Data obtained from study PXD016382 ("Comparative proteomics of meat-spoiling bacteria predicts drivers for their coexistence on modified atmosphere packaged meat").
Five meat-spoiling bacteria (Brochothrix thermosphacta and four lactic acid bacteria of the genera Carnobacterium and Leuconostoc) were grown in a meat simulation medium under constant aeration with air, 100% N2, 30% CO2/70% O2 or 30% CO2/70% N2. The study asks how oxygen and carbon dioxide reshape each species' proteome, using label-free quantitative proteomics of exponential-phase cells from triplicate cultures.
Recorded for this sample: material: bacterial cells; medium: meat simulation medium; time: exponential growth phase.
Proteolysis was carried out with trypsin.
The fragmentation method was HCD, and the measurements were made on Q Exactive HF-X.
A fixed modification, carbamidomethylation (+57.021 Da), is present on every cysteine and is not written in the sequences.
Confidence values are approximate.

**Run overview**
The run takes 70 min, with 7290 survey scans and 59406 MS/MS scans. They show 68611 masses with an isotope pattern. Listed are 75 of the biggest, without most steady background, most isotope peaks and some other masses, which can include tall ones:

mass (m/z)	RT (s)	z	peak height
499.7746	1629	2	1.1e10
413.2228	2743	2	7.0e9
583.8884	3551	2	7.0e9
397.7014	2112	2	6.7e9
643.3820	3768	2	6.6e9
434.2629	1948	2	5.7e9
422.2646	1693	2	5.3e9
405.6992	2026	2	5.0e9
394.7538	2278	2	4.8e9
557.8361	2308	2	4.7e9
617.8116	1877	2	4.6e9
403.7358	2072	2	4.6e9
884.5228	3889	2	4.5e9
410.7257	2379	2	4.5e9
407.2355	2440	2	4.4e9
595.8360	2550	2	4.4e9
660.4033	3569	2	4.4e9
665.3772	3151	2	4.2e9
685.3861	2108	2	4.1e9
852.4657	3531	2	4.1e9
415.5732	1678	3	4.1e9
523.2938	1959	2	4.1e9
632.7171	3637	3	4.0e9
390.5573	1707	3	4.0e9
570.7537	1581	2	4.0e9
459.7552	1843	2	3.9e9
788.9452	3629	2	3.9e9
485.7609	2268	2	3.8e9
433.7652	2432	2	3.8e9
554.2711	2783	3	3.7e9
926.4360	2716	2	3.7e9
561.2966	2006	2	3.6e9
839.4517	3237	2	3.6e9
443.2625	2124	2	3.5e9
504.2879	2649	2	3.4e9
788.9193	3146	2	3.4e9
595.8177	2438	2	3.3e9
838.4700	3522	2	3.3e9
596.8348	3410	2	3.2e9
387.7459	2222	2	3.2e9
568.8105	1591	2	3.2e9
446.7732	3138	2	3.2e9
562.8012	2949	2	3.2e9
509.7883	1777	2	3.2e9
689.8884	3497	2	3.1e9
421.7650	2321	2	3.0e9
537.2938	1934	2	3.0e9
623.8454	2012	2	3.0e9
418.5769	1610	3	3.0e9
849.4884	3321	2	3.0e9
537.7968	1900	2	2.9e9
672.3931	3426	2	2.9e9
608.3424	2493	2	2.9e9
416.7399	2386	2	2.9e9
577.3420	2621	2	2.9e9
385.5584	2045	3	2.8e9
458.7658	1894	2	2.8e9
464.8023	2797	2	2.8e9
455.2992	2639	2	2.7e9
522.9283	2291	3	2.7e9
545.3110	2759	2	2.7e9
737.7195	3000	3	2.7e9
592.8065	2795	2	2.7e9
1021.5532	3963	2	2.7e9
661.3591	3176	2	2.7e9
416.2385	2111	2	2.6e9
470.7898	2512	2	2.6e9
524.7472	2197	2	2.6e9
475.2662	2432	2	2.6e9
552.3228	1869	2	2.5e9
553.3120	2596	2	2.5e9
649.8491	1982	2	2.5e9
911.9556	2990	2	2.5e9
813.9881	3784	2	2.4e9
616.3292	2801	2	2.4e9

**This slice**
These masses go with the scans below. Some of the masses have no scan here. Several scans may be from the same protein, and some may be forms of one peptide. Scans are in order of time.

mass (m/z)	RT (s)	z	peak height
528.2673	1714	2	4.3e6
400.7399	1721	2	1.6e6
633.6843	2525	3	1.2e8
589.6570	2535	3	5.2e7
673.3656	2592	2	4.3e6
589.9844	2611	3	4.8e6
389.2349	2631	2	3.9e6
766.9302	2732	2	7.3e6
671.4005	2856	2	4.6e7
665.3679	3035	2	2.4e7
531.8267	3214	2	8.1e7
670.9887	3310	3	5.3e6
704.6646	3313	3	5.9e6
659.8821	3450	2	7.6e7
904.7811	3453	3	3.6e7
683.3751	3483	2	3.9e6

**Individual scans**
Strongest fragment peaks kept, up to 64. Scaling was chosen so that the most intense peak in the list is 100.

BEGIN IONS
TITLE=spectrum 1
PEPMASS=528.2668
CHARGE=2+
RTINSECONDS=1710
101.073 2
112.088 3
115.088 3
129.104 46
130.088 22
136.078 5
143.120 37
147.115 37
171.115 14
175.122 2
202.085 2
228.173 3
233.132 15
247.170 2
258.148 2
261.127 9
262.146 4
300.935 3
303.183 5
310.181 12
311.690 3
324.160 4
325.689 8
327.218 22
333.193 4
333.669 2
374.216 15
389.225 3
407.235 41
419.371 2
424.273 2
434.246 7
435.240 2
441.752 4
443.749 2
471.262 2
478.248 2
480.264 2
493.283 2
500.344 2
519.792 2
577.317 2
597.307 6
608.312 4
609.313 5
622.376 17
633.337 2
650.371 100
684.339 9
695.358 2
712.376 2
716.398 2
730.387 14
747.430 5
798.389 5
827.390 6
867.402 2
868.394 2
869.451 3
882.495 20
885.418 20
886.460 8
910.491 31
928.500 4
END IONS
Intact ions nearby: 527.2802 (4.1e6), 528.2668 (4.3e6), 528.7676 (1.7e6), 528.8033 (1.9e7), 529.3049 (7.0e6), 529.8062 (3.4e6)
What each peak is: 112.088 imm R-17; 136.078 imm Y; 143.120 a(2); 171.115 b(2); 175.122 y(1); 258.148 b(3); 333.193 y(3); 333.669 y(6)-18^2; 434.246 y(4); 597.307 y(5); 684.339 y(6); 798.389 y(7); 867.402 y(8)-18; 868.394 y(8)-17; 885.418 y(8)
Best candidate: GISNSYTGTR
P(correct): 99%
Source protein: MEKHLA domain-containing protein (CNY62_05715, A0A291BXK8)
Looks chimeric with: AVRPPEPYK, 2+, precursor 528.80. Ions: 147.115 y(1); 310.181 y(2); 327.218 b(3); 407.235 y(3); 424.273 b(4); 633.337 y(5); 650.371 b(6); 730.387 y(6); 747.430 b(7); 910.491 b(8)

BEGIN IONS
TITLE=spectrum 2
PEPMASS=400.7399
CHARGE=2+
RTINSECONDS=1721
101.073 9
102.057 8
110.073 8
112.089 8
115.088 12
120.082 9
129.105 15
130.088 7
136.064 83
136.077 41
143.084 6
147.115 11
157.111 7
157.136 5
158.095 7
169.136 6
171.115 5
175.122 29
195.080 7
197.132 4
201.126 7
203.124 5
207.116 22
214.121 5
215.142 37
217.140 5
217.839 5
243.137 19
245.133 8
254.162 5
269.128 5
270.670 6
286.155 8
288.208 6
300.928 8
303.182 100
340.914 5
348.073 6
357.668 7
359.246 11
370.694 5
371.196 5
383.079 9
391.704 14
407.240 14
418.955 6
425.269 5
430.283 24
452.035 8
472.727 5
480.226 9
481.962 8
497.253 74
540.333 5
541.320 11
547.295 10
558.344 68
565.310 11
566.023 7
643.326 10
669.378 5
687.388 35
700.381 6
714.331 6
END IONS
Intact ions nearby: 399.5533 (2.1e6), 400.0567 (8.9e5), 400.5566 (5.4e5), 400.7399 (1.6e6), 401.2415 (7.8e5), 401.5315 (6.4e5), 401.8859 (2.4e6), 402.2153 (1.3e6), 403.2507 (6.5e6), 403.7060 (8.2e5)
What each peak is: 101.073 imm Q; 102.057 imm E; 112.089 imm R-17; 157.111 y(1)-18; 158.095 y(1)-17; 175.122 y(1); 215.142 a(2); 243.137 b(2); 288.208 y(2); 359.246 y(3); 371.196 b(3); 430.283 y(4); 541.320 y(5)-17; 558.344 y(5); 669.378 y(6)-18; 687.388 y(6)
Best candidate: IEQAALR
P(correct): 99%
Source protein: DNA-binding protein (BTBSAS_70005, A0A1D2K0J5)

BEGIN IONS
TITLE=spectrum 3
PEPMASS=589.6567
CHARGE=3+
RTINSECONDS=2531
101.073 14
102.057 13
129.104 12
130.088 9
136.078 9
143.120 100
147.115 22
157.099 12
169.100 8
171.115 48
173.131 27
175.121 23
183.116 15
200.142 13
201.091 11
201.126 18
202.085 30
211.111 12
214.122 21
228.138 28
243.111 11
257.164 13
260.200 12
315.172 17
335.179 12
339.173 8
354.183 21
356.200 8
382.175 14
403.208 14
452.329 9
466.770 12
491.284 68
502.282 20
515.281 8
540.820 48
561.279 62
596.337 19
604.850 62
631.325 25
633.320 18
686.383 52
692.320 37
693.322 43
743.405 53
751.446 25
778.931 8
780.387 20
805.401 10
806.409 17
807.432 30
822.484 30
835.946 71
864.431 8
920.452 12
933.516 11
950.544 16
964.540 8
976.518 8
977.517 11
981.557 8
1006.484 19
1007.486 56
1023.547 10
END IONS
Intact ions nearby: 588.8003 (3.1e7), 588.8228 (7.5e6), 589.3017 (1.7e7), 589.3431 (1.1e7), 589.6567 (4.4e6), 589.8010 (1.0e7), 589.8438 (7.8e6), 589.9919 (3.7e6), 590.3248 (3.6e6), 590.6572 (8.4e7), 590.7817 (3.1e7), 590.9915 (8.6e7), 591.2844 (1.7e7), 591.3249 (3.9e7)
What each peak is: 102.057 imm E; 175.121 y(1); 403.208 y(3); 452.329 b(4); 502.282 y(4); 631.325 y(5); 1023.547 b(9)
Best candidate: KPILPSEEELEVNNR
P(correct): 90%
Source protein: Ribosomal RNA small subunit methyltransferase H (rsmH, A0A1D2KU25)
Looks chimeric with: AVSNIMPEGMK, 2+, precursor 588.80. Ions: 147.115 y(1); 171.115 b(2); 335.179 y(3); 561.279 y(5); 692.320 y(6); 805.401 y(7); 1006.484 y(9)

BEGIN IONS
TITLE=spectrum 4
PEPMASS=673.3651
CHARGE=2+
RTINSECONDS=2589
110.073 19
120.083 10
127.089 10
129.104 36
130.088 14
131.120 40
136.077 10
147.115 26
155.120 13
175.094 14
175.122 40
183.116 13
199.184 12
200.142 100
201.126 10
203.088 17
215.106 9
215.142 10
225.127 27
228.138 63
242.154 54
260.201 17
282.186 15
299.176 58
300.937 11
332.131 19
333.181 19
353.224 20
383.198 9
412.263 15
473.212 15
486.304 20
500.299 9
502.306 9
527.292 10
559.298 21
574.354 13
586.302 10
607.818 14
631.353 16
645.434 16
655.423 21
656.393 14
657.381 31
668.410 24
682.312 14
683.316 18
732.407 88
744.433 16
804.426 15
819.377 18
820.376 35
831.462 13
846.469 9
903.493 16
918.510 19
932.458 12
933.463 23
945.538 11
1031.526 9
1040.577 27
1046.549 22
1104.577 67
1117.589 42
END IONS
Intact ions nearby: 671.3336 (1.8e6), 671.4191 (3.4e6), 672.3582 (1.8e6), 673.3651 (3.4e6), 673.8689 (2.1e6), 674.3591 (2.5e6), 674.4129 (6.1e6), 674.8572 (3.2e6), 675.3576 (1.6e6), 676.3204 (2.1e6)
What each peak is: 129.104 y(1)-18; 130.088 y(1)-17; 147.115 y(1); 225.127 b(2)-17; 242.154 b(2); 260.201 y(2); 299.176 b(3); 473.212 internal-PLM[+15.9949]D; 586.302 internal-PLM[+15.9949]DI; 607.818 y(11)-18^2; 668.410 y(6)-64; 732.407 y(6); 918.510 y(8); 1040.577 y(10)-64; 1104.577 y(10)
Best candidate: IQGESVPLM[+15.9949]DIK
P(correct): 99%
Source protein: Septum site-determining protein MinD (minD, A0A1D2KDS7)

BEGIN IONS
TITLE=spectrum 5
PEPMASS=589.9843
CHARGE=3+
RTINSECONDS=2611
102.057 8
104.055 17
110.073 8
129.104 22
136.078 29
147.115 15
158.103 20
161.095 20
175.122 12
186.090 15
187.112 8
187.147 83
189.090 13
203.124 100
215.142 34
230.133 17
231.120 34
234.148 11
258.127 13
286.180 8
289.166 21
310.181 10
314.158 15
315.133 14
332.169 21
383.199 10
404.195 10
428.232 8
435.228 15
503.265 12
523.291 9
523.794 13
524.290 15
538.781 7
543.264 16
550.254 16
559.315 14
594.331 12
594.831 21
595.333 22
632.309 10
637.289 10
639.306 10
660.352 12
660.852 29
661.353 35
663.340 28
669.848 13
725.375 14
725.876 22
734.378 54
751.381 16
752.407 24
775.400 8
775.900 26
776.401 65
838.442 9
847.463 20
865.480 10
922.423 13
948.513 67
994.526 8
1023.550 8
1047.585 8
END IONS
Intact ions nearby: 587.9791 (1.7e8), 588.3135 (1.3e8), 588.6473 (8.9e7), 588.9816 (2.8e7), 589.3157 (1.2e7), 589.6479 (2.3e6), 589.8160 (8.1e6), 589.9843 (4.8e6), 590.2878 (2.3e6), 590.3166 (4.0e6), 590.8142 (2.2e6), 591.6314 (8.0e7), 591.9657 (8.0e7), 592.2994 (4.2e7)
Against scan 3, this peptide measures about 0.98 Da heavier. The peaks in common include scan 3's b(9) and y(1). Moved by the same mass: that scan's y(3) to 404.195, y(4) to 503.265, y(5) to 632.309.
What each peak is: 102.057 imm E; 175.122 y(1); 289.166 y(2); 404.195 y(3); 503.265 y(4); 632.309 y(5); 1023.550 b(9)
Best candidate: KPILPSEEELEVN[+0.9840]NR
P(correct): 75%
Competing matches: KPILPSEEELEVNN[+0.9840]R [10%]
Source protein: Ribosomal RNA small subunit methyltransferase H (rsmH, A0A1D2KU25)

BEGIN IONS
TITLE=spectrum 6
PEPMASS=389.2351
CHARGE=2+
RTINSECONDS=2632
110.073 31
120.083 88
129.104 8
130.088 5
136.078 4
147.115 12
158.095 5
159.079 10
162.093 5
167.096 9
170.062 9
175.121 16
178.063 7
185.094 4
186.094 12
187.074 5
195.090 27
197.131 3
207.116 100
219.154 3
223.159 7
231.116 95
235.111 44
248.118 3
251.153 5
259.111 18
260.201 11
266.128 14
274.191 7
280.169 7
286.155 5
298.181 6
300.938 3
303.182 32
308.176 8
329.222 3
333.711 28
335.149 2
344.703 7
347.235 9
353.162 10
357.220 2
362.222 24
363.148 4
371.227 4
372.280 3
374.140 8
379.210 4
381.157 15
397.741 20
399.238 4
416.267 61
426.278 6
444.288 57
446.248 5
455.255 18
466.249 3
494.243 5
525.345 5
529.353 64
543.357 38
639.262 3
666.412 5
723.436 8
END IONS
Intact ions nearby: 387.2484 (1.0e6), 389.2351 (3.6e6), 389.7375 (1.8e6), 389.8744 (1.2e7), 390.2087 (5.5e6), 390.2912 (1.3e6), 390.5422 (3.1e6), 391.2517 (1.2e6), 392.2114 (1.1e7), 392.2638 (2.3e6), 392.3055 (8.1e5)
What each peak is: 120.083 imm F; 129.104 y(1)-18; 130.088 y(1)-17; 147.115 y(1); 207.116 a(2); 235.111 b(2); 260.201 y(2); 280.169 internal-PSL-18; 298.181 internal-PSL; 329.222 y(3)-18; 347.235 y(3); 426.278 y(4)-18; 444.288 y(4); 525.345 y(5)-18; 543.357 y(5)
Best candidate: SFVPSLK
P(correct): 99%
Source protein: DNA-binding response regulator (lytT, A0A1D2LYM7)

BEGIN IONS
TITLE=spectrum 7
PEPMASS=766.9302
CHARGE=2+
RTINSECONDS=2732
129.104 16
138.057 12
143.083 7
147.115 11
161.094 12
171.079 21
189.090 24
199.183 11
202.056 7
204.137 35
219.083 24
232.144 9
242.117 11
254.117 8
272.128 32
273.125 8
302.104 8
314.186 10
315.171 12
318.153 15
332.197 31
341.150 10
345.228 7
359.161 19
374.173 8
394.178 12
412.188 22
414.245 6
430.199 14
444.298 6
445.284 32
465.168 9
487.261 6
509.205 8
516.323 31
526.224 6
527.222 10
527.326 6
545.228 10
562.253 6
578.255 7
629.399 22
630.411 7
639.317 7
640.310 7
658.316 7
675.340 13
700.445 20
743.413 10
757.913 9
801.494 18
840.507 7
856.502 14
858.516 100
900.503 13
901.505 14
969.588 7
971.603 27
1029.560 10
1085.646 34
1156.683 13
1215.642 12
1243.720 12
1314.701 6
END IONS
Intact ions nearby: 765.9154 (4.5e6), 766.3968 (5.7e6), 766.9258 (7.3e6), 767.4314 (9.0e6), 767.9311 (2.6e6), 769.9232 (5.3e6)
What each peak is: 129.104 y(1)-18; 147.115 y(1); 161.094 a(2); 171.079 b(2)-18; 189.090 b(2); 204.137 y(2); 272.128 b(3)-18; 273.125 internal-SAN; 314.186 y(3)-18; 315.171 y(3)-17; 332.197 y(3); 359.161 b(4)-18; 374.173 internal-TSAN; 430.199 b(5)-18; 445.284 y(4); 516.323 y(5); 545.228 b(6)-17; 562.253 b(6); 658.316 b(7)-17; 675.340 b(7); 700.445 y(7); 801.494 y(8); 840.507 y(9)-18; 858.516 y(9); 971.603 y(10); 1085.646 y(11); 1156.683 y(12); 1243.720 y(13)
Best candidate: STTSANLGTALALQGK
P(correct): 99%
Source protein: Septum site-determining protein MinD (minD, A0A1D2KDS7)

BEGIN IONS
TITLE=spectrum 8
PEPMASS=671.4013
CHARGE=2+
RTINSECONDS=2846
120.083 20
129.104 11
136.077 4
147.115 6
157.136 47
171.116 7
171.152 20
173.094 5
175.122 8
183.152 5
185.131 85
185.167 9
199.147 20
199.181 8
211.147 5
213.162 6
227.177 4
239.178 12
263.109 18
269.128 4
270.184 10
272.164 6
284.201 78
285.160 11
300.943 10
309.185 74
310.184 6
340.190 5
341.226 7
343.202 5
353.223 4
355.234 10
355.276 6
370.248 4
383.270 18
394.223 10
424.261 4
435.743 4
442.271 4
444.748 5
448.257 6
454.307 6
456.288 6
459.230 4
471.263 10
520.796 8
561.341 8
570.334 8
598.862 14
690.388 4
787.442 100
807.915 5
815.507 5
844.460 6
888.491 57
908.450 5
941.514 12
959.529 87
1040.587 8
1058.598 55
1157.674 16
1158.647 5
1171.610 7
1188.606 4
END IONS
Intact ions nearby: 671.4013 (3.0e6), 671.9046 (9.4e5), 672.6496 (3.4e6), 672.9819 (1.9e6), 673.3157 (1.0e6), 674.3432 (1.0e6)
What each peak is: 157.136 a(2); 171.116 internal-VA; 171.152 internal-VV-28; 173.094 internal-AT; 175.122 y(1); 185.131 b(2); 185.167 internal-IV-28; 199.147 internal-VV; 213.162 internal-IV; 270.184 internal-VVA; 272.164 internal-VAT; 284.201 b(3); 340.190 internal-PEI; 355.276 a(4); 383.270 b(4); 394.223 y(7)^2; 435.743 y(8)-18^2; 444.748 y(8)^2; 448.257 y(4); 454.307 b(5); 471.263 y(9)-18^2; 520.796 y(10)-18^2; 561.341 y(5); 570.334 y(11)-18^2; 690.388 y(6); 787.442 y(7); 888.491 y(8); 941.514 y(9)-18; 959.529 y(9); 1040.587 y(10)-18; 1058.598 y(10); 1157.674 y(11)
Best candidate: AIVVATPEISSVR
P(correct): 99%
Source protein: Septum site-determining protein MinD (minD, A0A1D2KDS7)

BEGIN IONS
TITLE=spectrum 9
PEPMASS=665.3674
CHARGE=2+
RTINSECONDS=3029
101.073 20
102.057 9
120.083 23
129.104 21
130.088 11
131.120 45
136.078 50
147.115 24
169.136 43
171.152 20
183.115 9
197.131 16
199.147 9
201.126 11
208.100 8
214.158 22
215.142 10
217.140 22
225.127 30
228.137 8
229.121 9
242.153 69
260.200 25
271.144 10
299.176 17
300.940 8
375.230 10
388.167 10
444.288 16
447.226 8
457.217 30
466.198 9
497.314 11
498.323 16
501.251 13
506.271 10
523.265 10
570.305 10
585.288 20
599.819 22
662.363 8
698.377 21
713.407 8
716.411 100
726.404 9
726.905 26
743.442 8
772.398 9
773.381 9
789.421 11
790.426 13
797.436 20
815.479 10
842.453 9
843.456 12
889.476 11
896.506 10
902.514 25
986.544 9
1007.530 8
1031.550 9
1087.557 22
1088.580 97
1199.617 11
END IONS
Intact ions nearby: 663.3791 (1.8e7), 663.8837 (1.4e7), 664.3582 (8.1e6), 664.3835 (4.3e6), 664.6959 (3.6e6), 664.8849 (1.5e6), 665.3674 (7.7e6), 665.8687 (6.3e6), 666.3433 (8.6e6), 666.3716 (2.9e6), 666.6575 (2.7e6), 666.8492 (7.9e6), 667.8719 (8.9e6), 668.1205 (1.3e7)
Relative to scan 4, this peptide measures about 16.00 Da lighter. Recurring here: scan 4's b(2), b(3), y(1) and y(2). Moved by the same mass: that scan's y(6) to 716.411, y(8) to 902.514, y(10) to 1088.580.
What each peak is: 101.073 imm Q; 102.057 imm E; 129.104 y(1)-18; 130.088 y(1)-17; 147.115 y(1); 169.136 internal-VP-28; 197.131 internal-VP; 201.126 internal-DI-28; 214.158 a(2); 225.127 b(2)-17; 229.121 internal-DI; 242.153 b(2); 260.200 y(2); 299.176 b(3); 375.230 y(3); 457.217 internal-PLMD; 506.271 y(4); 570.305 internal-PLMDI; 599.819 y(11)-18^2; 716.411 y(6); 815.479 y(7); 902.514 y(8); 1031.550 y(9); 1088.580 y(10); 1199.617 y(11)-17
Best candidate: IQGESVPLMDIK
P(correct): 99%
Source protein: Septum site-determining protein MinD (minD, A0A1D2KDS7)
Looks chimeric with: SYHLVIEYPVQTINGEK, 3+, precursor 664.02. Ions: 388.167 b(3); 447.226 y(4); 501.251 b(4); 713.407 b(6); 789.421 y(7); 842.453 b(7)

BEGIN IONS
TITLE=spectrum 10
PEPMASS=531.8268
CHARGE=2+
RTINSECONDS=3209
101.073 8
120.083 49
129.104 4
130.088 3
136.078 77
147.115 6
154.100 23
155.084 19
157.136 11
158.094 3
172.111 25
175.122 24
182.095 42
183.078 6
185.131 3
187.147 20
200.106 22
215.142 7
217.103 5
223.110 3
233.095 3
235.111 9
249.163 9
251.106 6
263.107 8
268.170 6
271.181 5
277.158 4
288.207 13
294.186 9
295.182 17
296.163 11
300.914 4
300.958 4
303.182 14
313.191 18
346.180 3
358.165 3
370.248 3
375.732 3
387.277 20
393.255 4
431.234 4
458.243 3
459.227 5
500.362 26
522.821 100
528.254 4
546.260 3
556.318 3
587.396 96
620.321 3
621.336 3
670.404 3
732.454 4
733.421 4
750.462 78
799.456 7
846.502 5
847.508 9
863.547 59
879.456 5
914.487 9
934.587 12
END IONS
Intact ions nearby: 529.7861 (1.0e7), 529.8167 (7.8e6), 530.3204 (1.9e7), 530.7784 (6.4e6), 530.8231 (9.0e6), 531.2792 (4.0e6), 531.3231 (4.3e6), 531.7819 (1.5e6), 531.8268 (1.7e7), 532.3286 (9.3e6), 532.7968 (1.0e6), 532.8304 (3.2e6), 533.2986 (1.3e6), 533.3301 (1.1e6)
What each peak is: 101.073 a(1); 136.078 imm Y; 157.136 internal-AL-28; 158.094 y(1)-17; 172.111 a(2); 175.122 y(1); 182.095 b(2)-18; 183.078 b(2)-17; 185.131 internal-AL; 200.106 b(2); 223.110 internal-YS-28; 233.095 internal-YS-18; 249.163 internal-LY-28; 251.106 internal-YS; 271.181 y(2)-17; 277.158 internal-LY; 288.207 y(2); 295.182 b(3)-18; 296.163 b(3)-17; 313.191 b(3); 370.248 y(3)-17; 375.732 y(6)^2; 387.277 y(3); 458.243 b(4)-18; 459.227 b(4)-17; 500.362 y(4); 522.821 parent-18^2; 546.260 b(5)-17; 587.396 y(5); 732.454 y(6)-18; 750.462 y(6); 863.547 y(7); 934.587 y(8)
Best candidate: QALYSLVLR
P(correct): 99%
Source protein: DNA-binding protein (BTBSAS_70005, A0A1D2K0J5)

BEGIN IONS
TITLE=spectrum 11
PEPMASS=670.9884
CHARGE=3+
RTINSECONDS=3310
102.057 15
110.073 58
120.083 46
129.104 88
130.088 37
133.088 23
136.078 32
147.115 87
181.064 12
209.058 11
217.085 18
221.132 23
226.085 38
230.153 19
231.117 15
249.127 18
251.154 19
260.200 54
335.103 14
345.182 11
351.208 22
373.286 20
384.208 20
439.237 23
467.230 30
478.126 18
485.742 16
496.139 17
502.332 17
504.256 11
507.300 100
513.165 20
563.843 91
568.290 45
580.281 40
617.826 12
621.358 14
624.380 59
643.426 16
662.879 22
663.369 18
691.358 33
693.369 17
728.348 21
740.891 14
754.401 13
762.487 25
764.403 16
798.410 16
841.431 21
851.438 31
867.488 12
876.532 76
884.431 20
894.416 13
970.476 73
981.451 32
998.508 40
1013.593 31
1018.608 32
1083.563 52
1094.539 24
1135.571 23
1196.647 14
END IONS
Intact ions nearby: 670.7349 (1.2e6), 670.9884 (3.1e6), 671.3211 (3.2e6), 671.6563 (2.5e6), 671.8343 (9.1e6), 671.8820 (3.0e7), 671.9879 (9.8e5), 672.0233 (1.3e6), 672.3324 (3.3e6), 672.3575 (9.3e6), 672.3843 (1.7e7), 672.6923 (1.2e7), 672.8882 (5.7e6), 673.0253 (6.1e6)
What each peak is: 102.057 a(1); 110.073 imm H; 120.083 imm F; 129.104 y(1)-18; 130.088 y(1)-17; 147.115 y(1); 226.085 b(2)-18; 351.208 y(3); 384.208 internal-FVH; 513.165 b(5)-18; 568.290 y(11)^2; 580.281 y(6); 617.826 y(12)^2; 691.358 y(13)^2; 693.369 y(7); 740.891 y(14)^2; 764.403 y(8); 798.410 y(15)^2; 851.438 y(9); 884.431 y(17)^2; 998.508 y(10); 1135.571 y(11)
Best candidate: ENGDDVFVHFSAIGGDGFK
P(correct): 99%
Source protein: Cold-shock protein (MX635_05070, A0AAW8RCA1, Carnobacterium divergens)
Looks chimeric with: TDLHNFIEIIK, 2+, precursor 671.88. Ions: 217.085 b(2); 260.200 y(2); 373.286 y(3); 467.230 b(4); 502.332 y(4); 728.348 b(6); 762.487 y(6); 841.431 b(7); 876.532 y(7); 970.476 b(8); 1013.593 y(8); 1083.563 b(9); 1196.647 b(10)

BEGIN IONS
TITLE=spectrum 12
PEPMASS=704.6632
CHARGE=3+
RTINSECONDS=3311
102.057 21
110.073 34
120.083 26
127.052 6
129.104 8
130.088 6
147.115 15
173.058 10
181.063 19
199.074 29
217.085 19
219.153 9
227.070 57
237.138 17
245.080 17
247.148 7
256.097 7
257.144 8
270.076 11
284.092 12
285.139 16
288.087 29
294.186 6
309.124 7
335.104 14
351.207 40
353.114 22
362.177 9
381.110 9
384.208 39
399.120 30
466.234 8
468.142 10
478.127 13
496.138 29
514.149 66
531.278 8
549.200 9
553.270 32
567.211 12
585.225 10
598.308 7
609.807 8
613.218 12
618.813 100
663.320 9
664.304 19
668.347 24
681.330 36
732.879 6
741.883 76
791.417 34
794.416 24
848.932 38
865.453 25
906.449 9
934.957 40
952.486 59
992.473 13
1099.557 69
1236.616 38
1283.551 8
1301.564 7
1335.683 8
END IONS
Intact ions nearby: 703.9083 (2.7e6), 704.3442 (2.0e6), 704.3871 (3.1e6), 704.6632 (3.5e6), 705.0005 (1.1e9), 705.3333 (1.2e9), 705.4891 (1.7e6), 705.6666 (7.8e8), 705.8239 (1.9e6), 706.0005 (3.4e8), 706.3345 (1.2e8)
Compared with scan 11, this peptide measures about 101.02 Da heavier. Moved by the same mass, divided by the ion's charge: that scan's y(11) to 1236.616 (y(12) here), y(11)^2 to 618.813 (y(12)^2 here), y(12)^2 to 668.347 (y(13)^2 here), y(13)^2 to 741.883 (y(14)^2 here), y(14)^2 to 791.417 (y(15)^2 here).
What each peak is: 102.057 a(1); 110.073 imm H; 120.083 imm F; 173.058 internal-GD; 219.153 internal-VF-28; 227.070 b(2)-17; 237.138 internal-VH; 247.148 internal-VF; 257.144 internal-HF-28; 284.092 b(3)-17; 285.139 internal-HF; 288.087 internal-GDD; 362.177 internal-DVF; 384.208 internal-FVH; 399.120 b(4)-17; 514.149 b(5)-17; 531.278 internal-FVHF; 609.807 y(12)-18^2; 613.218 b(6)-17; 618.813 y(12)^2; 663.320 y(7)-18; 664.304 y(7)-17; 668.347 y(13)^2; 681.330 y(7); 732.879 y(14)-18^2; 741.883 y(14)^2; 791.417 y(15)^2; 794.416 y(8); 848.932 y(16)^2; 865.453 y(9); 906.449 y(17)^2; 934.957 y(18)^2; 952.486 y(10); 1099.557 y(11); 1236.616 y(12); 1301.564 b(12)-17; 1335.683 y(13)
Best candidate: ENGDDVFVHFSAIGGDGFKT
P(correct): 90%
Source protein: Cold-shock protein (MX635_05070, A0AAW8RCA1, Carnobacterium divergens)

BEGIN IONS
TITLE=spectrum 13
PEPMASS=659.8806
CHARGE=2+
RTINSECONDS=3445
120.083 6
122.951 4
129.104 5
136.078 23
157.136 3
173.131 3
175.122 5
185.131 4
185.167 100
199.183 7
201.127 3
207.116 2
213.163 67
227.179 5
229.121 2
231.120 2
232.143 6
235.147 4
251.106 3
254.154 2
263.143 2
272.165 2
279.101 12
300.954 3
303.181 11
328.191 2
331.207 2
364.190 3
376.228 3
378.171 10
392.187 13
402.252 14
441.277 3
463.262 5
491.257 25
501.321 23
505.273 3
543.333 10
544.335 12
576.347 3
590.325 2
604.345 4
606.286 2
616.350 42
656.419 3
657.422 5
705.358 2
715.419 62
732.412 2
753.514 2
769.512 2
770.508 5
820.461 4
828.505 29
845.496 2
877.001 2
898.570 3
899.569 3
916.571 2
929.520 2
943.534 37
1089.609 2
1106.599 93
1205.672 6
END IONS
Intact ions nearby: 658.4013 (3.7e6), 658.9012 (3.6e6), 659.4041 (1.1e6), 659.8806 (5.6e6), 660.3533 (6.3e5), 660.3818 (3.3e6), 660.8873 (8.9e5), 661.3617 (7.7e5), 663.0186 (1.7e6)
What each peak is: 136.078 imm Y; 175.122 y(1); 185.167 a(2); 201.127 internal-DI-28; 213.163 b(2); 229.121 internal-DI; 232.143 y(2); 235.147 internal-VY-28; 251.106 internal-YD-28; 263.143 internal-VY; 279.101 internal-YD; 303.181 y(3); 328.191 internal-DIV; 376.228 b(3); 378.171 internal-VYD; 392.187 internal-YDI; 402.252 y(4); 463.262 y(9)-18^2; 491.257 b(4); 501.321 y(5); 576.347 a(5); 604.345 b(5); 616.350 y(6); 715.419 y(7); 828.505 y(8); 943.534 y(9); 1106.599 y(10); 1205.672 y(11)
Best candidate: IVYDIVDVVAGR
P(correct): 99%
Source protein: Septum site-determining protein MinD (minD, A0A1D2KDS7)

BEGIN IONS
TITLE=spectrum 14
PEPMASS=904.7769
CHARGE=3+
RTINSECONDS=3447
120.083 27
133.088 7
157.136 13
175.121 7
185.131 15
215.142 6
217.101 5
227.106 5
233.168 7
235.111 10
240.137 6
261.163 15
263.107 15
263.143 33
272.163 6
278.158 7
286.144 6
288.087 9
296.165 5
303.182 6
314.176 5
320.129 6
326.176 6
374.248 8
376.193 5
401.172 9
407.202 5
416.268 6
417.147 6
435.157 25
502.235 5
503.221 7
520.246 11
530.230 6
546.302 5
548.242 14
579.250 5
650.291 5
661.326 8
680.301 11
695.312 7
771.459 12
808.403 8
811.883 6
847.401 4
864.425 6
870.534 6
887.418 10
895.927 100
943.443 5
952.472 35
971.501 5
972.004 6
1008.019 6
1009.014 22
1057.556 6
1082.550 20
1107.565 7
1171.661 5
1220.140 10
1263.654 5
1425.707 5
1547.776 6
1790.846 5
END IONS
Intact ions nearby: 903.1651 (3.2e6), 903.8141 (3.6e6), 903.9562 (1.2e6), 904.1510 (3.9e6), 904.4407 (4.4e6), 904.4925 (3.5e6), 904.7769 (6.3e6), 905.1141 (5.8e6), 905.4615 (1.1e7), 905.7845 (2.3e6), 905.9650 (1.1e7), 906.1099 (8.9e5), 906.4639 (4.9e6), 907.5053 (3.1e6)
What each peak is: 120.083 imm F; 157.136 internal-AI-28; 185.131 internal-AI; 215.142 internal-IT; 233.168 internal-LF-28; 235.111 a(2); 240.137 internal-PAA; 261.163 internal-LF; 263.107 b(2); 272.163 internal-ITG; 278.158 y(2); 286.144 internal-GDL; 288.087 internal-DGD; 320.129 b(3); 374.248 internal-LFL; 376.193 internal-DLF; 401.172 internal-DGDL; 407.202 y(3); 417.147 b(4)-18; 435.157 b(4); 520.246 a(5); 530.230 b(5)-18; 548.242 b(5); 579.250 y(5); 680.301 y(6); 695.312 b(6); 808.403 b(7); 811.883 y(15)^2; 847.401 y(16)^2; 864.425 y(8); 887.418 y(17)-17^2; 895.927 y(17)^2; 952.472 y(18)^2; 1009.014 y(19)^2; 1082.550 y(20)^2; 1790.846 y(17)
Best candidate: FDGDLFLLPAAQNSDKDAITGDEMK selected as M+1
P(correct): 99%
Source protein: Septum site-determining protein MinD (minD, A0A1D2KDS7)

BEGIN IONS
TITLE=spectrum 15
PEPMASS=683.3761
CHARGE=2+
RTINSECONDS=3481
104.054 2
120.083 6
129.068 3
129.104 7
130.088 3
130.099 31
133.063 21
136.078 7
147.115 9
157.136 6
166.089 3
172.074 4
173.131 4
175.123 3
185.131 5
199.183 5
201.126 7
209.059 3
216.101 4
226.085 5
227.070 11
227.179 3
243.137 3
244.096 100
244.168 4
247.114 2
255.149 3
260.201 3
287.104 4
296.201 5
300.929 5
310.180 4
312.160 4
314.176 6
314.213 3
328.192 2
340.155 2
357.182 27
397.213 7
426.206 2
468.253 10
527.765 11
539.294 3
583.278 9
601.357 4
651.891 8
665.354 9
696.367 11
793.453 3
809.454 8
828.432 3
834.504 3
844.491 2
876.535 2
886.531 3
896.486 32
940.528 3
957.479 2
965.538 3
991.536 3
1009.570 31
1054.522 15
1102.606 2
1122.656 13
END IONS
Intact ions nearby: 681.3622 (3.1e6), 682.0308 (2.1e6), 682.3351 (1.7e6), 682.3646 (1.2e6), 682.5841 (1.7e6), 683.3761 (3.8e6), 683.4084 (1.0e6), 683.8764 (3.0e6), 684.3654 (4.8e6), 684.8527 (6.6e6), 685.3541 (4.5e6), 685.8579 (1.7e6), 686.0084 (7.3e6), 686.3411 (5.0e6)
What each peak is: 129.104 y(1)-18; 130.088 y(1)-17; 136.078 imm Y; 147.115 y(1); 173.131 internal-LS-28; 199.183 internal-IL-28; 201.126 internal-LS; 216.101 a(2); 226.085 b(2)-18; 227.070 b(2)-17; 227.179 internal-IL; 244.096 b(2); 296.201 internal-ILS-18; 310.180 y(2); 314.213 internal-ILS; 340.155 b(3)-17; 357.182 b(3); 397.213 y(3); 468.253 y(4); 539.294 b(5)-18; 583.278 y(5); 696.367 y(6); 809.454 y(7); 896.486 y(8); 1009.570 y(9); 1122.656 y(10)
Best candidate: DQILSLIDASYK
P(correct): 99%
Source protein: MEKHLA domain-containing protein (CNY62_05715, A0A291BXK8)

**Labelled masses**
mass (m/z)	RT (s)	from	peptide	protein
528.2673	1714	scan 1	GISNSYTGTR	MEKHLA domain-containing protein (A0A291BXK8)
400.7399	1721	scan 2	IEQAALR	DNA-binding protein (A0A1D2K0J5)
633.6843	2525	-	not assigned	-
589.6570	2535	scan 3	KPILPSEEELEVNNR	rsmH
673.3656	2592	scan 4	IQGESVPLM[+15.9949]DIK	minD
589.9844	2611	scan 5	KPILPSEEELEVN[+0.9840]NR (site uncertain)	rsmH
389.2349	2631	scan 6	SFVPSLK	lytT
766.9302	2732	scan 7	STTSANLGTALALQGK	minD
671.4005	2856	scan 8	AIVVATPEISSVR	minD
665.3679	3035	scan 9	IQGESVPLMDIK	minD
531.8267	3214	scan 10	QALYSLVLR	DNA-binding protein (A0A1D2K0J5)
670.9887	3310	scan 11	ENGDDVFVHFSAIGGDGFK	Cold-shock protein (A0AAW8RCA1)
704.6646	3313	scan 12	ENGDDVFVHFSAIGGDGFKT	Cold-shock protein (A0AAW8RCA1)
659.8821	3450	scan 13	IVYDIVDVVAGR	minD
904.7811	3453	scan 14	FDGDLFLLPAAQNSDKDAITGDEMK selected as M+1	minD
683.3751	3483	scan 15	DQILSLIDASYK	MEKHLA domain-containing protein (A0A291BXK8)

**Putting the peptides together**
- Scans 1 and 15: 2 peptides of MEKHLA domain-containing protein (CNY62_05715, A0A291BXK8). These scans cover residues 10-21 and 108-117 of its 159 residues.
- Scans 2 and 10: 2 peptides of DNA-binding protein (BTBSAS_70005, A0A1D2K0J5). These scans cover residues 34-42 and 66-72 of its 85 residues.
- Scans 4, 7, 8, 9, 13 and 14: 5 peptides of Septum site-determining protein MinD (minD, A0A1D2KDS7). These scans cover residues 17-32, 56-67, 80-104, 139-151 and 238-249 of its 264 residues.
- Scans 11 and 12: 2 peptides of Cold-shock protein (MX635_05070, A0AAW8RCA1, Carnobacterium divergens). These scans cover residues 21-40 of its 66 residues.